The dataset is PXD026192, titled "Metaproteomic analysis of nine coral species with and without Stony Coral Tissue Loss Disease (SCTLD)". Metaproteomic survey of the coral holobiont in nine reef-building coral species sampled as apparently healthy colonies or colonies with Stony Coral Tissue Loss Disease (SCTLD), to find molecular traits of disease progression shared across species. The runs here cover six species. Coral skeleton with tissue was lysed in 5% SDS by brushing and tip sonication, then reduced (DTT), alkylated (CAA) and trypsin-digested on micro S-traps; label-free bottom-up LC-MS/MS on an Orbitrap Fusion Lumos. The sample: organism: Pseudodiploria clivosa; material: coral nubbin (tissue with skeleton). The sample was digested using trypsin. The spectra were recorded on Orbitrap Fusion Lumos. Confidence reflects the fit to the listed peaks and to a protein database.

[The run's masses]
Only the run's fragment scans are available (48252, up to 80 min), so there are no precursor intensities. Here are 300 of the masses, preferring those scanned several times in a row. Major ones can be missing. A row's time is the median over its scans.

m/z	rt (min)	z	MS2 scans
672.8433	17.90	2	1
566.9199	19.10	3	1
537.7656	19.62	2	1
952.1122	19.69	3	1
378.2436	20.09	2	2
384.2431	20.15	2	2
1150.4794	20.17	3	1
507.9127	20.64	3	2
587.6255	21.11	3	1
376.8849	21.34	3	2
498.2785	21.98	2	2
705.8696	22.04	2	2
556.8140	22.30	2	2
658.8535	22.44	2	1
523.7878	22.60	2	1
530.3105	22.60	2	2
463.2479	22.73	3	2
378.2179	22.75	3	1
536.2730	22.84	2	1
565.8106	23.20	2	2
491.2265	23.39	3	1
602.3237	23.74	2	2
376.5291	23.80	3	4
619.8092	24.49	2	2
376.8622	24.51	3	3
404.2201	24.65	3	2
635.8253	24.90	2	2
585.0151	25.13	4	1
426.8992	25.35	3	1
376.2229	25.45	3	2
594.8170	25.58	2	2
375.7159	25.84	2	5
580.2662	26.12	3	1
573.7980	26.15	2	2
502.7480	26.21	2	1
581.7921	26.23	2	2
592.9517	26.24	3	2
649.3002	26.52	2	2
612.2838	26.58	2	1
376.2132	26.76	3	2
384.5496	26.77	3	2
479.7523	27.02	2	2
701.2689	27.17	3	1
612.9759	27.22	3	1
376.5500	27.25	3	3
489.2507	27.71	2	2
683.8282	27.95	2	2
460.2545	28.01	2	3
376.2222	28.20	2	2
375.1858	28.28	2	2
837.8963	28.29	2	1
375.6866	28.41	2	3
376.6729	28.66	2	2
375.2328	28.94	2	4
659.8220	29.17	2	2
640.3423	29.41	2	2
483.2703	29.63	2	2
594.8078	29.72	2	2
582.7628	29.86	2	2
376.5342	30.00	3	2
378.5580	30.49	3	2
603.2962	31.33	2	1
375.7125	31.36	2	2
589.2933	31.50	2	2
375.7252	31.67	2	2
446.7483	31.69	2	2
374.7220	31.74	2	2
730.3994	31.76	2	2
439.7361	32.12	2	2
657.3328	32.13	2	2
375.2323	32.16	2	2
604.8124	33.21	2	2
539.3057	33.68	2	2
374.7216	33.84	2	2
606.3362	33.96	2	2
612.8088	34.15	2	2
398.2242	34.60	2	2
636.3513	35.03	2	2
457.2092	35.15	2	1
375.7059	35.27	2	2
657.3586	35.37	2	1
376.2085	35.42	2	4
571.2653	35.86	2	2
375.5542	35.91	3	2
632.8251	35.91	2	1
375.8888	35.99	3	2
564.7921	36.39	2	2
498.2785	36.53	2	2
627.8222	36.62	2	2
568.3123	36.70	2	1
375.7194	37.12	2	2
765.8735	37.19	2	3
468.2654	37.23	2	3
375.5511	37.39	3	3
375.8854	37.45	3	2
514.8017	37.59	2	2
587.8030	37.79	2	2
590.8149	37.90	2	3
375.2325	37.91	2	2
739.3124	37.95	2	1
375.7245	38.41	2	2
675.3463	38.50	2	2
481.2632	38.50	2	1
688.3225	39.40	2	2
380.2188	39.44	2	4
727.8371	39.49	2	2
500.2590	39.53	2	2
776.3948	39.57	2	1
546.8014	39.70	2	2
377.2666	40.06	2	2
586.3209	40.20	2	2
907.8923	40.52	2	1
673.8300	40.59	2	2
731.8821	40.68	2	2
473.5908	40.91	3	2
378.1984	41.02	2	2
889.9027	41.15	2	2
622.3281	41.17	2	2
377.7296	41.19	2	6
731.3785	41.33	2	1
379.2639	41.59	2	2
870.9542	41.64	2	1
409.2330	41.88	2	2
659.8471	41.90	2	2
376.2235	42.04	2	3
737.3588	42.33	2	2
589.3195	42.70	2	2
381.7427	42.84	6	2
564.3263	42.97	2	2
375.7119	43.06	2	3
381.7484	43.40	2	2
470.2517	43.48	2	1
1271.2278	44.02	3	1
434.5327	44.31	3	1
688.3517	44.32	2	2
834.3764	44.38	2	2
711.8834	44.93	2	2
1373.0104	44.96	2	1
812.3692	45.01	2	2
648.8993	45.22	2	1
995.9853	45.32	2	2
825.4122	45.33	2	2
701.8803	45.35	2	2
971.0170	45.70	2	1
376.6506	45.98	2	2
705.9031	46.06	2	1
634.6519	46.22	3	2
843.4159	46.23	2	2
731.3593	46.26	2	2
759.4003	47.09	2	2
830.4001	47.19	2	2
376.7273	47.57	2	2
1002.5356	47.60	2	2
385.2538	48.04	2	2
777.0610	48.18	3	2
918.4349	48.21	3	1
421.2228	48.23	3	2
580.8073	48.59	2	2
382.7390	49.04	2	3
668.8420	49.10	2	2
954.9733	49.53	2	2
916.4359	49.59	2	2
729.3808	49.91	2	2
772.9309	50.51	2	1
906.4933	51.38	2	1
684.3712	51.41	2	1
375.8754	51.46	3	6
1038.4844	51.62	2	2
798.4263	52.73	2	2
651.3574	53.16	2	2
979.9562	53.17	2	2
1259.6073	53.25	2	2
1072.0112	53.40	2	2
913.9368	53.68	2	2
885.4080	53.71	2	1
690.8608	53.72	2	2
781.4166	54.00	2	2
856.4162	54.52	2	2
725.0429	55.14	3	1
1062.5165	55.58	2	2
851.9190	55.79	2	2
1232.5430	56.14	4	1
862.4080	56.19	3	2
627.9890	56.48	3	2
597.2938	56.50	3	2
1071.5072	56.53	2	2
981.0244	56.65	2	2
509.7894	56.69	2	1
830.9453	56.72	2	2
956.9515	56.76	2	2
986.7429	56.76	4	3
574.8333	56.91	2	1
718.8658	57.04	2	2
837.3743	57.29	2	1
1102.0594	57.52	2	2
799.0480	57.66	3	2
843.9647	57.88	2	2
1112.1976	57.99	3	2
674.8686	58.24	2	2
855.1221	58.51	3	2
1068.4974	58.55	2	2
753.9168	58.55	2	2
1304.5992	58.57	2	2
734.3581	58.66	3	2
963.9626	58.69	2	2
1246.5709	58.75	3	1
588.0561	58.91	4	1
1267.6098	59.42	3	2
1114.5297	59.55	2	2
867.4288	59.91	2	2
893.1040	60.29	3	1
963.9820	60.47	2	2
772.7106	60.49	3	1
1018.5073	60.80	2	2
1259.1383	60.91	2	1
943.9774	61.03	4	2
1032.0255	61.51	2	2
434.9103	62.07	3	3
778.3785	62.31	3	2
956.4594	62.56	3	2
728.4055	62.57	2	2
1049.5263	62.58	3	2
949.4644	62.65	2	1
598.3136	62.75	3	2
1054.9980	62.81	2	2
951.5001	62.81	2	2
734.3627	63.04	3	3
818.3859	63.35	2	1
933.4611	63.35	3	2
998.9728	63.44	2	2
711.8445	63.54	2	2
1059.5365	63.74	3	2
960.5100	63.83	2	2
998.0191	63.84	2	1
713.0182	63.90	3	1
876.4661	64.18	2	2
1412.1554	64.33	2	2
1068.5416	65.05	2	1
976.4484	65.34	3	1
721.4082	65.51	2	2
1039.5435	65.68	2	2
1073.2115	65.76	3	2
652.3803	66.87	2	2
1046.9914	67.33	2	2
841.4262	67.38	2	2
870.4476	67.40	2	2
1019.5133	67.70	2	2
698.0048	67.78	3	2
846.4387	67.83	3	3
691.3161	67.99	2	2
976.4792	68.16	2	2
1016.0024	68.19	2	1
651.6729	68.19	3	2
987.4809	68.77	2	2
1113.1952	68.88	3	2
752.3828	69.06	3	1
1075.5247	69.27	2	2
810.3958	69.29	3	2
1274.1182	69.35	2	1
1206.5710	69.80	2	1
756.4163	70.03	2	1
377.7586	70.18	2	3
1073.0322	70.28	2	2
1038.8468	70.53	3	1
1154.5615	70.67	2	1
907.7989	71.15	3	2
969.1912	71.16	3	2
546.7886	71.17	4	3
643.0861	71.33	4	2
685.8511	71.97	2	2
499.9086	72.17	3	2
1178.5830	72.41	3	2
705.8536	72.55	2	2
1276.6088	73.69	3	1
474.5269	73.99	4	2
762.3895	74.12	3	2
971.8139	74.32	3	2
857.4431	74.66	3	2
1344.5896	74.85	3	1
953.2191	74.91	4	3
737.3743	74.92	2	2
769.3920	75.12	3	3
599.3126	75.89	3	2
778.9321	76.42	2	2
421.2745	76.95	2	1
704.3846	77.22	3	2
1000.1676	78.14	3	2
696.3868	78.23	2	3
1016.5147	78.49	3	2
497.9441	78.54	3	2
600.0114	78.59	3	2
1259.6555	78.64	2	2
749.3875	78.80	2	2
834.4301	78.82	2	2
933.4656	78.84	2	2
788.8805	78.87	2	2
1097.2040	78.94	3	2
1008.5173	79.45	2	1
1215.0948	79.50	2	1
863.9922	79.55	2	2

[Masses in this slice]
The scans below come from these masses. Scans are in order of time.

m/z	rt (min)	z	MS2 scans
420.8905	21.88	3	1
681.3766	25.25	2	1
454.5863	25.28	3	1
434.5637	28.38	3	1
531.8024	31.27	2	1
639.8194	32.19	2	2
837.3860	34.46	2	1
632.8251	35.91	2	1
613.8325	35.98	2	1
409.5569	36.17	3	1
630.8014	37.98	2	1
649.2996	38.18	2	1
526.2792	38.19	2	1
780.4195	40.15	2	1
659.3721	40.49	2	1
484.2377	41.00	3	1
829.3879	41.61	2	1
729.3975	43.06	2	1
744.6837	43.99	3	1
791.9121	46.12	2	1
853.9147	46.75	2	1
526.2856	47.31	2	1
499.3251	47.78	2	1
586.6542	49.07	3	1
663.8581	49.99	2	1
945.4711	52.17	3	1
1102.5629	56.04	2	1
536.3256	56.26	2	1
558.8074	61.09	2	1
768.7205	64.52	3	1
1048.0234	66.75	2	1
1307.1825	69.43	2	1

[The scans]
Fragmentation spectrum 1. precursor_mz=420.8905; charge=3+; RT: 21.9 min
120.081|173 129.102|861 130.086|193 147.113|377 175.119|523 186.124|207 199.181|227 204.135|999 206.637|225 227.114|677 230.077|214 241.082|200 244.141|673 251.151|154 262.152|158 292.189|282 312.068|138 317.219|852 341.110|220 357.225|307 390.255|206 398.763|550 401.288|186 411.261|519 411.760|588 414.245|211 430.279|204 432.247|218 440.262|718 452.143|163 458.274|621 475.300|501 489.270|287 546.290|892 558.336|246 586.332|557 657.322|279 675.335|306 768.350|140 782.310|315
Best match: unassigned

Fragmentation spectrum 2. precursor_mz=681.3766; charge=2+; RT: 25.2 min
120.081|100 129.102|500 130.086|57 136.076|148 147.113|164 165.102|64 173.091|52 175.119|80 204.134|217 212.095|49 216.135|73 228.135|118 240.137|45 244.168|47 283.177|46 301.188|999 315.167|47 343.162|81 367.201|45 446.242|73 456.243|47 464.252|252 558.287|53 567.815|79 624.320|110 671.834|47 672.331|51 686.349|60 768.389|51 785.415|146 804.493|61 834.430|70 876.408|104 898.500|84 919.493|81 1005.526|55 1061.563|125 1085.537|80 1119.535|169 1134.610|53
Best match: LNSKN(+0.98)QVIYPGK
ID confidence: 0.98
Alternatives: none
Fragment ions: 129.102 y(1)-H2O, 130.086 y(1)-NH3, 136.076 Imm-Y, 147.113 y(1), 204.134 y(2), 216.135 int. SK, 228.135 b(2), 283.177 y(3)-H2O, 301.188 y(3), 315.167 b(3), 343.162 int. N(+0.98)QV, 446.242 y(4)-H2O, 456.243 int. N(+0.98)QVI, 464.252 y(4), 558.287 b(5), 567.815 y(10)^2, 686.349 b(6), 768.389 b(7)-NH3, 785.415 b(7), 898.500 b(8), 919.493 y(8), 1061.563 b(9), 1134.610 y(10)

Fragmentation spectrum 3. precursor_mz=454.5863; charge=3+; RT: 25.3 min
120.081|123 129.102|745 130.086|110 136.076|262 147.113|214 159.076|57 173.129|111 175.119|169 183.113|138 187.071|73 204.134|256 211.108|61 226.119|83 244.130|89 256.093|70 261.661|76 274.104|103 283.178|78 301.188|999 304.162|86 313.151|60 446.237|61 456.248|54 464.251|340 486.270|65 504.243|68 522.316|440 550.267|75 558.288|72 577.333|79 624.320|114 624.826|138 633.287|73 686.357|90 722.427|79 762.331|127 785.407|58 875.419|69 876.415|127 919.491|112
The same neutral mass as scan 2, at another charge and at about the same time. Recurring here: that scan's b(5), b(6), b(7), y(1), y(2), y(3), y(4) and y(8).
Best match: LNSKN(+0.98)QVIYPGK
ID confidence: 0.90
Alternatives: none
Fragment ions: 129.102 y(1)-H2O, 130.086 y(1)-NH3, 136.076 Imm-Y, 147.113 y(1), 204.134 y(2), 211.108 b(2)-NH3, 244.130 int. KN(+0.98), 283.178 y(3)-H2O, 301.188 y(3), 446.237 y(4)-H2O, 456.248 int. N(+0.98)QVI, 464.251 y(4), 558.288 b(5), 577.333 y(5), 624.826 y(11)^2, 686.357 b(6), 785.407 b(7), 919.491 y(8)

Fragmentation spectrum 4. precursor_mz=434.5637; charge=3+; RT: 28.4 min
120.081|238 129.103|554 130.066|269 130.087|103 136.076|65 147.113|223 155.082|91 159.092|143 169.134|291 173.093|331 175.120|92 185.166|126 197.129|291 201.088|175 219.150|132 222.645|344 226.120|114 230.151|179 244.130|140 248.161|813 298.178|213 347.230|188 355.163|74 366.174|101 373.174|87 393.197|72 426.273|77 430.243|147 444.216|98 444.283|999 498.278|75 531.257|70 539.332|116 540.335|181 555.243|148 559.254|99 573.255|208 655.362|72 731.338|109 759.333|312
Best match: no peptide assigned

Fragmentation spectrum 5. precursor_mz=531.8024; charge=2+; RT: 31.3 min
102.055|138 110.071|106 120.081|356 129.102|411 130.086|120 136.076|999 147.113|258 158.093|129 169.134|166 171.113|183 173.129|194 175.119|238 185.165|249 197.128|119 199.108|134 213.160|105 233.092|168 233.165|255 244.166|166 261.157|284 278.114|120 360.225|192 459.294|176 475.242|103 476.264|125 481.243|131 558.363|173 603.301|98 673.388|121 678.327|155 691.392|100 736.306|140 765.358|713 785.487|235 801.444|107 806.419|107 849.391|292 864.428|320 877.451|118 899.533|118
Best match: YNGGLVVVNK
ID confidence: 0.99
Alternatives: none
Fragment ions: 129.102 y(1)-H2O, 130.086 y(1)-NH3, 136.076 Imm-Y, 147.113 y(1), 261.157 y(2), 278.114 b(2), 360.225 y(3), 459.294 y(4), 558.363 y(5), 785.487 y(8), 899.533 y(9)

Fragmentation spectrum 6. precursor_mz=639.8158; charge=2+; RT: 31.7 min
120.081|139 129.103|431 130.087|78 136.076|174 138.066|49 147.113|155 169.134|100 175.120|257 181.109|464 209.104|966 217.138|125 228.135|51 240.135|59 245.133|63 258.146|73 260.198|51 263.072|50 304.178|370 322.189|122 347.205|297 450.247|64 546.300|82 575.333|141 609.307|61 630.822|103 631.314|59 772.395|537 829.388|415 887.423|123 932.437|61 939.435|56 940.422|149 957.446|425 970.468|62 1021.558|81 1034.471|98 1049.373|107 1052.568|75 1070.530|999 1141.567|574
Best match: HALQGYFDTAR
ID confidence: 0.99
Alternatives: none
Fragment ions: 120.081 Imm-F, 136.076 Imm-Y, 175.120 y(1), 181.109 a(2), 209.104 b(2), 245.133 b(5)-H2O^2, 304.178 b(3)-H2O, 322.189 b(3), 347.205 y(3), 450.247 b(4), 609.307 y(5), 829.388 y(7), 932.437 b(8), 939.435 y(8)-H2O, 940.422 y(8)-NH3, 957.446 y(8), 1070.530 y(9), 1141.567 y(10)

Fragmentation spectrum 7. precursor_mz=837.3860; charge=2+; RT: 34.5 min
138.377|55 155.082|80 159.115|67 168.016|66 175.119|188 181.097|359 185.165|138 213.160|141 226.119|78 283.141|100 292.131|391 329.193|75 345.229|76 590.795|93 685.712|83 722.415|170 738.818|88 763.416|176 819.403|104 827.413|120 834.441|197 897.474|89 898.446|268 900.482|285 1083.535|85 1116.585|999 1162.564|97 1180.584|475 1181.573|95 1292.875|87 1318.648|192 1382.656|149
Best match: YQSDPGQATAYM(+15.99)LGR
ID confidence: 0.99
Alternatives: none
Fragment ions: 175.119 y(1), 283.141 int. PGQ, 292.131 b(2), 345.229 y(3), 590.795 y(11)^2, 763.416 y(7)-CH4SO, 827.413 y(7), 898.446 y(8), 1083.535 y(10), 1116.585 y(11)-CH4SO, 1162.564 y(11)-H2O, 1180.584 y(11), 1318.648 y(13)-CH4SO, 1382.656 y(13)

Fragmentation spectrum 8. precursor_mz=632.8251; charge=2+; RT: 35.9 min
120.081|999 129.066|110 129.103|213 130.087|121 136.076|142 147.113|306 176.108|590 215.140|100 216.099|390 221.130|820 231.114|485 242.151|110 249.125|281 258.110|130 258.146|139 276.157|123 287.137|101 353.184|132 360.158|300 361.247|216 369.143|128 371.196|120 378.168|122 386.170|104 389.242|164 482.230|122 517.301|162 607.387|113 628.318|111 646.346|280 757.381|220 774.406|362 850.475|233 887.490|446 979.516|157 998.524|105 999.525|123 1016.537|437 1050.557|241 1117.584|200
Best match: FTEIQEQLEK
ID confidence: 0.99
Alternatives: none
Fragment ions: 120.081 Imm-F, 129.103 y(1)-H2O, 130.087 y(1)-NH3, 147.113 y(1), 221.130 a(2), 231.114 b(2)-H2O, 242.151 int. IQ, 249.125 b(2), 258.110 int. QE, 258.146 y(2)-H2O, 276.157 y(2), 353.184 int. EIQ-H2O, 360.158 b(3)-H2O, 371.196 int. EIQ, 378.168 b(3), 386.170 int. QEQ, 389.242 y(3), 517.301 y(4), 646.346 y(5), 757.381 y(6)-NH3, 774.406 y(6), 887.490 y(7), 998.524 y(8)-H2O, 999.525 y(8)-H2O+i, 1016.537 y(8), 1117.584 y(9)

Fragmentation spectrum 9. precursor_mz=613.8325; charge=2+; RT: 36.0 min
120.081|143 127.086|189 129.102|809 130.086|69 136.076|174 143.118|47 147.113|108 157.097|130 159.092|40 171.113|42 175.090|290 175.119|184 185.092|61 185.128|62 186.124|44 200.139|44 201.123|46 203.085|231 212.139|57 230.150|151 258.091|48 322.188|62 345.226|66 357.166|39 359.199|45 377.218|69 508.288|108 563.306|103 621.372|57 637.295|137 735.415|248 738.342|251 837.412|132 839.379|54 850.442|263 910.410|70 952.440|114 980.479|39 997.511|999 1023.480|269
Best match: TKFDNLYGIR
ID confidence: 0.99
Alternatives: none
Fragment ions: 120.081 Imm-F, 136.076 Imm-Y, 143.118 int. GI-CO, 171.113 int. GI, 175.119 y(1), 212.139 b(2)-H2O, 230.150 b(2), 345.226 y(3), 377.218 b(3), 508.288 y(4), 563.306 y(9)^2, 621.372 y(5), 735.415 y(6), 850.442 y(7), 980.479 y(8)-NH3, 997.511 y(8)

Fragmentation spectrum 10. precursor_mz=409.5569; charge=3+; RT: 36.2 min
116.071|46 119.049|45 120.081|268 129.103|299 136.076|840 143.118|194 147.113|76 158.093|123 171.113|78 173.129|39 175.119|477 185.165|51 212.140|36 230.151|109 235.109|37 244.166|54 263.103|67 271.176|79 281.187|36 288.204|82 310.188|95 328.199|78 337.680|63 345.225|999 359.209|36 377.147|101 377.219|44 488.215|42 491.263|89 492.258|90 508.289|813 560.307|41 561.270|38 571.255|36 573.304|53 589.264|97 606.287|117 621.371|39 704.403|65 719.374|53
The same neutral mass as scan 9, in a different charge state and at about the same time. Shared peaks include scan 9's b(2), b(3), y(1), y(3), y(4) and y(5).
Best match: TKFDNLYGIR
ID confidence: 0.95
Alternatives: none
Fragment ions: 120.081 Imm-F, 136.076 Imm-Y, 143.118 int. GI-CO, 158.093 y(1)-NH3, 171.113 int. GI, 175.119 y(1), 212.140 b(2)-H2O, 230.151 b(2), 235.109 int. FD-CO, 263.103 int. FD, 271.176 y(2)-NH3, 288.204 y(2), 328.199 y(3)-NH3, 345.225 y(3), 359.209 b(3)-H2O, 377.147 int. FDN, 377.219 b(3), 491.263 y(4)-NH3, 508.289 y(4), 589.264 b(5)-NH3, 606.287 b(5), 621.371 y(5), 719.374 b(6)

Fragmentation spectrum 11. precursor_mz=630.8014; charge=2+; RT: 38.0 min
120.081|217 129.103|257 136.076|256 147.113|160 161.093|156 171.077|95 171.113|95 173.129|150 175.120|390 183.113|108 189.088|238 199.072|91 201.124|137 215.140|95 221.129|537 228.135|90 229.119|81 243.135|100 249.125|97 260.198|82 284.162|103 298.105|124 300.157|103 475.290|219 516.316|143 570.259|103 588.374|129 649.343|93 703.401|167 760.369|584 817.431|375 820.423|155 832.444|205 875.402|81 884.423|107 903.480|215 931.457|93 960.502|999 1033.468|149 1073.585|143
Best match: LNGTDPEDMIR
ID confidence: 0.90
Alternatives: none
Fragment ions: 175.120 y(1), 228.135 b(2), 760.369 y(6), 875.402 y(7), 1033.468 y(9)

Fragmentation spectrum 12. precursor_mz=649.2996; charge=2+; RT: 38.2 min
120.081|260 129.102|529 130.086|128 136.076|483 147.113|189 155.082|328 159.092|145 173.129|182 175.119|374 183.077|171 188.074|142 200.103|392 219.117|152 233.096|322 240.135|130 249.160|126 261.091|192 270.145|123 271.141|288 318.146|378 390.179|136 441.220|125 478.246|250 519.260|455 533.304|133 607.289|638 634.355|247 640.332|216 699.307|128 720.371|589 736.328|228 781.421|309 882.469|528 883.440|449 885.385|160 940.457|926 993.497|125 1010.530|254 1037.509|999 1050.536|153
Best match: AQAAAWEEKFM(+15.99)
ID confidence: 0.75
Alternatives: EMPSMFGKENK (0.05)
The evidence is split between these peptides.
Fragment ions (first sequence): 120.081 Imm-F, 159.092 Imm-W, 183.077 b(2)-NH3, 200.103 b(2), 271.141 b(3), 441.220 y(3), 699.307 y(5), 885.385 y(6)

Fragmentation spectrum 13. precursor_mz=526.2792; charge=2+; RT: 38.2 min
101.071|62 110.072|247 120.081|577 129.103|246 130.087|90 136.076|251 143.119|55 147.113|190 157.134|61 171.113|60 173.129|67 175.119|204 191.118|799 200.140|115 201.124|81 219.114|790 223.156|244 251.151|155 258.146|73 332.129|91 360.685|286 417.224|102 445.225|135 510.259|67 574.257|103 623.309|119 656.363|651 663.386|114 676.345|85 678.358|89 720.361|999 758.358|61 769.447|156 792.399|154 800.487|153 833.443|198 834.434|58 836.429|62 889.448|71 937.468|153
Best match: AFLPSM(+15.99)LEK
ID confidence: 0.98
Alternatives: none
Fragment ions: 120.081 Imm-F, 129.103 y(1)-H2O, 130.087 y(1)-NH3, 147.113 y(1), 191.118 a(2), 219.114 b(2), 258.146 y(2)-H2O, 332.129 int. PSM(+15.99), 360.685 y(6)^2, 417.224 y(7)^2, 574.257 int. PSM(+15.99)LE, 623.309 y(5), 656.363 y(6)-CH4SO, 720.361 y(6), 769.447 y(7)-CH4SO, 833.443 y(7)

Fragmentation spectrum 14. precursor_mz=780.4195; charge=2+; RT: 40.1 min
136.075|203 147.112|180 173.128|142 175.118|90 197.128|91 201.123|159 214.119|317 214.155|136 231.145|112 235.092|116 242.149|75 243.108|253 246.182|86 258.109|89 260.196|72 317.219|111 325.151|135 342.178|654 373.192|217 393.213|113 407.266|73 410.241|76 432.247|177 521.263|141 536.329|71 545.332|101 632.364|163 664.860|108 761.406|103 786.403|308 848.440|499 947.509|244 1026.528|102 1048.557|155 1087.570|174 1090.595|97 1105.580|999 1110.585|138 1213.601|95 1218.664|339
Best match: VNQIGSVTESIE(+14.02)AAK
ID confidence: 0.85
Alternatives: none
Fragment ions: 147.112 y(1), 201.123 y(2)-NH3, 214.119 b(2), 214.155 int. QI-CO, 242.149 int. QI, 243.108 int. NQ, 325.151 b(3)-NH3, 342.178 b(3), 432.247 y(4), 545.332 y(5), 632.364 y(6), 664.860 y(13)-H2O^2, 761.406 y(7), 1048.557 y(10), 1087.570 y(11)-H2O, 1105.580 y(11), 1110.585 b(11)-H2O, 1218.664 y(12)

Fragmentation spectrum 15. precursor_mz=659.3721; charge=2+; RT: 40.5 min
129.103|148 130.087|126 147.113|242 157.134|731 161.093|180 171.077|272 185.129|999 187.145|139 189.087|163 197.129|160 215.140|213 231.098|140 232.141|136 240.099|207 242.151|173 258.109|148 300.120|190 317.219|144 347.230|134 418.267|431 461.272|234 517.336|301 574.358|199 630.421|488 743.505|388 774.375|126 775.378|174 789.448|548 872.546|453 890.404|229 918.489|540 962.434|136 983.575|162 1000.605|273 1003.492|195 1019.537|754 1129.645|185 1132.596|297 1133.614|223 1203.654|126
Best match: STEQEILVTGIK
ID confidence: 0.99
Alternatives: none
Fragment ions: 129.103 y(1)-H2O, 130.087 y(1)-NH3, 147.113 y(1), 161.093 a(2), 171.077 b(2)-H2O, 189.087 b(2), 300.120 b(3)-H2O, 317.219 y(3), 418.267 y(4), 517.336 y(5), 630.421 y(6), 743.505 y(7), 872.546 y(8), 983.575 y(9)-NH3, 1000.605 y(9), 1129.645 y(10)

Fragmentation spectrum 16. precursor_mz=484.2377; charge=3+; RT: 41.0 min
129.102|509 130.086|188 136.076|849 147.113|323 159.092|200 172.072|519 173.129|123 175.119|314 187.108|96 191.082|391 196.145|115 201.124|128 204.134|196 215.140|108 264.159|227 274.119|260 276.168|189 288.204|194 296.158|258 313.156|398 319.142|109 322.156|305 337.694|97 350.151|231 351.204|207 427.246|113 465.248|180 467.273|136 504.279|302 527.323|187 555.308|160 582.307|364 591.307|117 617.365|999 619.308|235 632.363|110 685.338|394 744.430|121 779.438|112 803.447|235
Best match: AM(+15.99)RPFFGYNFGK
ID confidence: 0.98
Alternatives: none
Fragment ions: 129.102 y(1)-H2O, 130.086 y(1)-NH3, 136.076 Imm-Y, 147.113 y(1), 187.108 y(2)-NH3, 191.082 a(2), 204.134 y(2), 319.142 int. NFG, 351.204 y(3), 465.248 y(4), 555.308 b(5)-CH4SO, 591.307 a(5), 619.308 b(5), 685.338 y(6)

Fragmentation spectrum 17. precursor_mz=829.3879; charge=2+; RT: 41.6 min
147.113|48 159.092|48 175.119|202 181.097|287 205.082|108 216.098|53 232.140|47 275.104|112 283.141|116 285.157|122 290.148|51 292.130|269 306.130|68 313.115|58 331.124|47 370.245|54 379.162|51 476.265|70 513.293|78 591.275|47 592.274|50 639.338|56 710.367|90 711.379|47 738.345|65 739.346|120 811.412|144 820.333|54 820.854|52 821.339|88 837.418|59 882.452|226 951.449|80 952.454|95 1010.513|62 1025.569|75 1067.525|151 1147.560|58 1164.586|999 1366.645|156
Relative to scan 7, the neutral mass is about 16.00 Da lighter. Recurring here: that scan's b(2) and y(1). Shifted by that mass: that scan's y(7) to 811.412, y(8) to 882.452, y(10) to 1067.525, y(11) to 1164.586, y(13) to 1366.645.
Best match: YQSDPGQATAYMLGR
ID confidence: 0.99
Alternatives: none
Fragment ions: 175.119 y(1), 216.098 int. QS, 232.140 y(2), 275.104 b(2)-NH3, 283.141 int. PGQ, 292.130 b(2), 313.115 int. QSD-H2O, 331.124 int. QSD, 379.162 b(3), 476.265 y(4), 639.338 y(5), 710.367 y(6), 739.346 y(14)-NH3^2, 811.412 y(7), 882.452 y(8), 1010.513 y(9), 1067.525 y(10), 1147.560 y(11)-NH3, 1164.586 y(11), 1366.645 y(13)

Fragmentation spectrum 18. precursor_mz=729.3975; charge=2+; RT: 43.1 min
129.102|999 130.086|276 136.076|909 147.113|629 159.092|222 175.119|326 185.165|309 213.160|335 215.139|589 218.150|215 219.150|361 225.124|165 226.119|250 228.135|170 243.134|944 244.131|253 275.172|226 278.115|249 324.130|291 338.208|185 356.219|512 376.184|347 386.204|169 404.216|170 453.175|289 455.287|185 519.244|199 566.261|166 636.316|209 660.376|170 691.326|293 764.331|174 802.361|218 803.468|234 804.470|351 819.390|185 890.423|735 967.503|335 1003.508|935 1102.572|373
Best match: ELLVLAQTADEQK
ID confidence: 0.99
Alternatives: none
Fragment ions: 129.102 y(1)-H2O, 130.086 y(1)-NH3, 147.113 y(1), 185.165 int. LV-CO, 213.160 int. LV, 215.139 a(2), 225.124 b(2)-H2O, 243.134 b(2), 275.172 y(2), 338.208 b(3)-H2O, 356.219 b(3), 386.204 y(3)-H2O, 404.216 y(3), 455.287 b(4), 519.244 y(4), 691.326 y(6), 802.361 y(7)-NH3, 819.390 y(7), 890.423 y(8), 1003.508 y(9), 1102.572 y(10)

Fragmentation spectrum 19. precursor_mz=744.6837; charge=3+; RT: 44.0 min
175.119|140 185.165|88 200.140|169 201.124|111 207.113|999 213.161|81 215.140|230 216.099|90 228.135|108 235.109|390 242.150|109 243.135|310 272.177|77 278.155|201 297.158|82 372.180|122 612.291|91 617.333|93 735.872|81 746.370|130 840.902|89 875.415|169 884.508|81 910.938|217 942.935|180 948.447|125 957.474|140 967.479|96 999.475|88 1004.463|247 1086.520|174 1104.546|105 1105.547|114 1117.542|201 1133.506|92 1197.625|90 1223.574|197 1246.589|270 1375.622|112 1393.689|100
Best match: SFIGM(+15.99)ESAGIHETTYNSIMK
ID confidence: 0.45
Alternatives: SFLGM(+15.99)ESAGIHETTYNSIMK (0.45)
The sequence fits with Ile and with Leu.
Fragment ions (first sequence): 201.124 int. SI, 207.113 a(2), 216.099 int. SAG, 235.109 b(2), 242.150 int. AGI, 278.155 y(2), 612.291 y(10)^2, 840.902 y(15)^2, 910.938 y(17)-CH4SO^2, 942.935 y(17)^2, 957.474 y(8), 967.479 y(18)-CH4SO^2, 999.475 y(18)^2, 1086.520 y(9), 1223.574 y(10), 1393.689 y(12)

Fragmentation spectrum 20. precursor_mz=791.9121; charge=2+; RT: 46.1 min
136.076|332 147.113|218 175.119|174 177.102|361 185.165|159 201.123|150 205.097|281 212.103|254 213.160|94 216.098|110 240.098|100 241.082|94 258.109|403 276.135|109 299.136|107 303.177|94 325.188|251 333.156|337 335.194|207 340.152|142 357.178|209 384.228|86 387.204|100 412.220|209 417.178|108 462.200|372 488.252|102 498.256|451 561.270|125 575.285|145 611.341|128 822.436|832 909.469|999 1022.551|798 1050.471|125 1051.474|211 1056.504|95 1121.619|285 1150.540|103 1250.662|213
Best match: no confident match

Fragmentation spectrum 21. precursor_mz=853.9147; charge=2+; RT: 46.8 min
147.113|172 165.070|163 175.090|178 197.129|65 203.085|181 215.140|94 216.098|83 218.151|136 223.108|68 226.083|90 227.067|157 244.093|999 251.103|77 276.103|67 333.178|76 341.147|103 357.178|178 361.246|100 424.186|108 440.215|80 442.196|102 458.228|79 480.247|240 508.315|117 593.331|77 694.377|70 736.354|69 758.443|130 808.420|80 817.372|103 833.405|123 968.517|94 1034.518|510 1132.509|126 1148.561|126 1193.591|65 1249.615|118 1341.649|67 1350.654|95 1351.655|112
Best match: N(+0.98)QLTTNPENTIFDAK
ID confidence: 0.80
Alternatives: NQ(+0.98)LTTNPENTIFDAK (0.15)
The fragments leave the site open.
Fragment ions (first sequence): 147.113 y(1), 197.129 int. LT-H2O, 215.140 int. LT, 216.098 a(2), 218.151 y(2), 226.083 b(2)-H2O, 227.067 b(2)-NH3, 244.093 b(2), 333.178 y(3), 341.147 int. NPE, 357.178 b(3), 440.215 b(4)-H2O, 442.196 int. TNPE, 458.228 b(4), 480.247 y(4), 593.331 y(5), 694.377 y(6), 808.420 y(7), 1034.518 y(9), 1148.561 y(10), 1249.615 y(11), 1350.654 y(12), 1351.655 y(12)+i

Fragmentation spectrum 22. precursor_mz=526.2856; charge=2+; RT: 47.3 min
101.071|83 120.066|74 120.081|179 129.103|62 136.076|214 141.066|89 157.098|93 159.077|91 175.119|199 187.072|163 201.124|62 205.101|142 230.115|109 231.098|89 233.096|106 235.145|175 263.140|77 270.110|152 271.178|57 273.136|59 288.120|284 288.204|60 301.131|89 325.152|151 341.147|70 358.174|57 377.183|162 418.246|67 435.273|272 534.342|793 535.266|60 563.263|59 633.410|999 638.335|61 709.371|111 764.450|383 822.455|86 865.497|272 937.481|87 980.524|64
Best match: not identified

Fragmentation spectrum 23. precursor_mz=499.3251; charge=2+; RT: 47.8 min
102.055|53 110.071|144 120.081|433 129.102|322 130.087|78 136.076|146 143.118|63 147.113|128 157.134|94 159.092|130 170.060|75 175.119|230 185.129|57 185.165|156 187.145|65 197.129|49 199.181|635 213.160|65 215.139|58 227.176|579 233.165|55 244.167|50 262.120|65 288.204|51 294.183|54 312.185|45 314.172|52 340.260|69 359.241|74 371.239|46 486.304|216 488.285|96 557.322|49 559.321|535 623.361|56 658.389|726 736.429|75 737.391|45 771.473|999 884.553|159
Best match: ILIVAELAR
ID confidence: 0.99
Alternatives: none
Fragment ions: 102.055 Imm-E, 157.134 int. LA-CO, 175.119 y(1), 185.129 int. LA, 185.165 int. IV-CO, 199.181 a(2), 213.160 int. IV, 227.176 b(2), 314.172 int. AEL, 340.260 b(3), 359.241 y(3), 488.285 y(4), 559.321 y(5), 658.389 y(6), 771.473 y(7), 884.553 y(8)

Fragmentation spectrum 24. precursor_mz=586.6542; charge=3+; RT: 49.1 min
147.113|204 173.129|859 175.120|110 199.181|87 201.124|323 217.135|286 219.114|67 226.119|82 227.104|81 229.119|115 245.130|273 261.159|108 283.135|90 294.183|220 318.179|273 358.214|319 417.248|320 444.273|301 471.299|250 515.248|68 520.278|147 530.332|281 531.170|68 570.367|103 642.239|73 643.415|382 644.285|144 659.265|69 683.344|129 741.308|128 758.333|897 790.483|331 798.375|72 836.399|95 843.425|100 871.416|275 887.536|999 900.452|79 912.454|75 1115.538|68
Best match: VKGDDENIPFLLVGNK
ID confidence: 0.99
Alternatives: none
Fragment ions: 147.113 y(1), 217.135 int. PF-CO, 245.130 int. PF, 261.159 y(2), 318.179 y(3), 358.214 int. IPF, 417.248 y(4), 444.273 y(8)^2, 471.299 int. IPFL, 515.248 b(5), 530.332 y(5), 570.367 int. PFLLV, 643.415 y(6), 644.285 b(6), 741.308 b(7)-NH3, 758.333 b(7), 790.483 y(7), 843.425 a(8), 871.416 b(8), 887.536 y(8), 1115.538 b(10)

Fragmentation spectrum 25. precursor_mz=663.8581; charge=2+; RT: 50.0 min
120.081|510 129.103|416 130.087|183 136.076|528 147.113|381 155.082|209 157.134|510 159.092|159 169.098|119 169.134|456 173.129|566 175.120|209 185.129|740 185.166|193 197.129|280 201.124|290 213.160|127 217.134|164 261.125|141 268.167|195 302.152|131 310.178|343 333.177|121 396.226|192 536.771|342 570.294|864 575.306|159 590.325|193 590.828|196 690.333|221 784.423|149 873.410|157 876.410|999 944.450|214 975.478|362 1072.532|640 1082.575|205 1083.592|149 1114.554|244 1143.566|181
Best match: FPGLQTIPYYK
ID confidence: 0.99
Alternatives: none
Fragment ions: 120.081 Imm-F, 129.103 y(1)-H2O, 130.087 y(1)-NH3, 136.076 Imm-Y, 147.113 y(1), 217.134 a(2), 268.167 int. PGL, 302.152 b(3), 310.178 y(2), 396.226 int. PGLQ, 570.294 y(4), 590.325 y(10)^2, 590.828 y(10)^2+i, 784.423 y(6)

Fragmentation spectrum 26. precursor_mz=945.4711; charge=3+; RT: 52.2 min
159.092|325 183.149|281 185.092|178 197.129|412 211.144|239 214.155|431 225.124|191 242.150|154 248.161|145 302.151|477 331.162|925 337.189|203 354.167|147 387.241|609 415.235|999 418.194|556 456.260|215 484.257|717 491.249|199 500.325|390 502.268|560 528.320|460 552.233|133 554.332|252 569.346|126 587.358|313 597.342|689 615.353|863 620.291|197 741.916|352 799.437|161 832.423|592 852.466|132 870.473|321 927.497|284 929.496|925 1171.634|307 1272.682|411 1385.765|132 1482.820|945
Best match: no reliable match

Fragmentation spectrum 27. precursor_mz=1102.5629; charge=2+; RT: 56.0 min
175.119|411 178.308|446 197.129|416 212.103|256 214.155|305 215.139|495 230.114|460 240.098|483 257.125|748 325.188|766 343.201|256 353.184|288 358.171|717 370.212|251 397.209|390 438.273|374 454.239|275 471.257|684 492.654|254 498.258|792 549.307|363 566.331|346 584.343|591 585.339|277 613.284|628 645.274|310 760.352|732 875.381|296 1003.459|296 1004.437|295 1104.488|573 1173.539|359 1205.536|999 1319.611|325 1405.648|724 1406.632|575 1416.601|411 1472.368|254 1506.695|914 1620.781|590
Best match: LTQQLITSITTQDFDTYSK isolated at M+1
ID confidence: 0.99
Alternatives: none
Fragment ions: 197.129 b(2)-H2O, 212.103 int. TQ-H2O, 215.139 b(2), 230.114 int. TQ, 257.125 int. QQ, 325.188 b(3)-H2O, 343.201 b(3), 358.171 int. TQQ, 397.209 y(3), 471.257 b(4), 498.258 y(4), 566.331 b(5)-H2O, 584.343 b(5), 613.284 y(5), 760.352 y(6), 875.381 y(7), 1104.488 y(9), 1205.536 y(10), 1405.648 y(12), 1506.695 y(13)

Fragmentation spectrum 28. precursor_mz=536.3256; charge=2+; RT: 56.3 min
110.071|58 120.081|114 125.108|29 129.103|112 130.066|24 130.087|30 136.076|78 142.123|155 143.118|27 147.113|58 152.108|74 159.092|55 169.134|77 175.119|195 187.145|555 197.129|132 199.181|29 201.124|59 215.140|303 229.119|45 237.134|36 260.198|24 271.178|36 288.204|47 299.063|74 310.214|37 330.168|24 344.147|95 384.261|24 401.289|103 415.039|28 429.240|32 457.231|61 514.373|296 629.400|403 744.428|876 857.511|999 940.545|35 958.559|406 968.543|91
Best match: LTIDDIILR
ID confidence: 0.99
Alternatives: none
Fragment ions: 175.119 y(1), 187.145 a(2), 197.129 b(2)-H2O, 201.124 int. ID-CO, 215.140 b(2), 229.119 int. ID, 271.178 y(2)-NH3, 288.204 y(2), 310.214 b(3)-H2O, 330.168 int. TID, 344.147 int. IDD, 384.261 y(3)-NH3, 401.289 y(3), 457.231 int. IDDI, 514.373 y(4), 629.400 y(5), 744.428 y(6), 857.511 y(7), 940.545 y(8)-H2O, 958.559 y(8)

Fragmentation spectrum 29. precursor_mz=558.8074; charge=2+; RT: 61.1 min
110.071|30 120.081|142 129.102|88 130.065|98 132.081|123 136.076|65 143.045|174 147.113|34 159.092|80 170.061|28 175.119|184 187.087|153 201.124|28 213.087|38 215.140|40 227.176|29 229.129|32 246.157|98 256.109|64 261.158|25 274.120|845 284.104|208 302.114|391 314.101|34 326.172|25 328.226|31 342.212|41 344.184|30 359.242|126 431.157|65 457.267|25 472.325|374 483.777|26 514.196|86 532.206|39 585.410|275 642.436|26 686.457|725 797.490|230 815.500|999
Best match: DWETILLAR
ID confidence: 0.99
Alternatives: none
Fragment ions: 159.092 Imm-W, 175.119 y(1), 215.140 int. TI, 227.176 int. IL, 229.129 y(2)-NH3, 246.157 y(2), 274.120 a(2), 284.104 b(2)-H2O, 302.114 b(2), 326.172 int. ETI-H2O, 328.226 int. TIL, 342.212 y(3)-NH3, 344.184 int. ETI, 359.242 y(3), 431.157 b(3), 457.267 int. ETIL, 472.325 y(4), 514.196 b(4)-H2O, 532.206 b(4), 585.410 y(5), 686.457 y(6), 797.490 y(7)-H2O, 815.500 y(7)

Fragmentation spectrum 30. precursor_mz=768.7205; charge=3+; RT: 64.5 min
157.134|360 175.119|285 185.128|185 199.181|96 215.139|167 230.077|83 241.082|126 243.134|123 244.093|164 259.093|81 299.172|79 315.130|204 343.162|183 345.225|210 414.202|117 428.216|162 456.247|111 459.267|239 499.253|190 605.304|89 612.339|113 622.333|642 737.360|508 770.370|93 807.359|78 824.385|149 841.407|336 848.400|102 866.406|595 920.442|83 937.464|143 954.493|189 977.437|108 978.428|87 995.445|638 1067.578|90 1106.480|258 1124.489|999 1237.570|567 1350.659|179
Best match: unidentified

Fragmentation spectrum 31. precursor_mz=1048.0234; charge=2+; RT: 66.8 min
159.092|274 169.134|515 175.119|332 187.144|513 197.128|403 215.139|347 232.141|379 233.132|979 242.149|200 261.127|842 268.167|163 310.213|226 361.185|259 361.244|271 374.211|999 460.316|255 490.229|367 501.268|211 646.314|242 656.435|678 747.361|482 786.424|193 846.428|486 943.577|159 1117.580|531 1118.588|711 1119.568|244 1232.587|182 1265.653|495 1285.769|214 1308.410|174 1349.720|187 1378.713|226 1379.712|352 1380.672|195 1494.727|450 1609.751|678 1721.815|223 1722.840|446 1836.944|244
Best match: M(+15.99)ILLDDNFASIVTGVEEGR
ID confidence: 0.99
Alternatives: none
Fragment ions: 175.119 y(1), 197.128 b(2)-CH4SO, 232.141 y(2), 233.132 a(2), 261.127 b(2), 310.213 b(3)-CH4SO, 361.185 y(3), 374.211 b(3), 490.229 y(4), 646.314 y(6), 747.361 y(7), 846.428 y(8), 1117.580 y(11), 1118.588 y(11)+i, 1232.587 b(11)-NH3, 1378.713 y(13), 1379.712 y(13)+i, 1721.815 y(16)

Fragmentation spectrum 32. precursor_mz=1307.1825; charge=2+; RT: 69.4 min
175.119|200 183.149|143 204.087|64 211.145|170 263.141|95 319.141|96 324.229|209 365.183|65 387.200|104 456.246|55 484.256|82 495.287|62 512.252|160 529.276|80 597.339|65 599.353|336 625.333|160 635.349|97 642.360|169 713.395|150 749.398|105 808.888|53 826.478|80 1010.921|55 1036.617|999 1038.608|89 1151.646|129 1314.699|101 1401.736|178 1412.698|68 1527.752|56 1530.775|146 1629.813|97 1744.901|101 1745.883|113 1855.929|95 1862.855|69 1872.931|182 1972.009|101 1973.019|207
Best match: FGNPLLVQDVESYDPILNPVLN(+0.98)R
ID confidence: 0.95
Alternatives: none
Fragment ions: 175.119 y(1), 183.149 int. PL-CO, 211.145 int. PL, 319.141 b(3), 324.229 int. PLL, 456.246 int. LVQD, 512.252 b(5)-NH3, 529.276 b(5), 599.353 y(5), 625.333 b(6)-NH3, 642.360 b(6), 713.395 y(6), 826.478 y(7), 1036.617 y(9), 1151.646 y(10), 1314.699 y(11), 1401.736 y(12), 1530.775 y(13), 1744.901 y(15), 1855.929 y(16)-NH3, 1872.931 y(16), 1972.009 y(17), 1973.019 y(17)+i

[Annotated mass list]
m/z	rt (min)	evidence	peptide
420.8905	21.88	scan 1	not assigned
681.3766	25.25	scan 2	LNSKN(+0.98)QVIYPGK
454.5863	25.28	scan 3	LNSKN(+0.98)QVIYPGK
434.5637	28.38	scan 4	not assigned
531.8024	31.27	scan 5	YNGGLVVVNK
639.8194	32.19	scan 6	HALQGYFDTAR
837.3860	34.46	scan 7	YQSDPGQATAYM(+15.99)LGR
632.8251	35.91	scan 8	FTEIQEQLEK
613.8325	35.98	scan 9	TKFDNLYGIR
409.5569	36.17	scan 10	TKFDNLYGIR
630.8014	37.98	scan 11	LNGTDPEDMIR
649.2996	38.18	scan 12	AQAAAWEEKFM(+15.99) (uncertain)
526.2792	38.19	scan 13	AFLPSM(+15.99)LEK
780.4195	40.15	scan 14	VNQIGSVTESIE(+14.02)AAK
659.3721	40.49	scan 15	STEQEILVTGIK
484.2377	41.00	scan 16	AM(+15.99)RPFFGYNFGK
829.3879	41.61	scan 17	YQSDPGQATAYMLGR
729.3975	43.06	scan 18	ELLVLAQTADEQK
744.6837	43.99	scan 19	SFIGM(+15.99)ESAGIHETTYNSIMK (I or L uncertain)
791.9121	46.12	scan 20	not assigned
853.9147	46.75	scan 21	N(+0.98)QLTTNPENTIFDAK (site uncertain)
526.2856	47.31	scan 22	not assigned
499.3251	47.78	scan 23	ILIVAELAR
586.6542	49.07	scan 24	VKGDDENIPFLLVGNK
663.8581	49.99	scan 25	FPGLQTIPYYK
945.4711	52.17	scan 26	not assigned
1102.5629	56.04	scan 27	LTQQLITSITTQDFDTYSK isolated at M+1
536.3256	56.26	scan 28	LTIDDIILR
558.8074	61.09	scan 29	DWETILLAR
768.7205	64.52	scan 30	not assigned
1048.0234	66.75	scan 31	M(+15.99)ILLDDNFASIVTGVEEGR
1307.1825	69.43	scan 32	FGNPLLVQDVESYDPILNPVLN(+0.98)R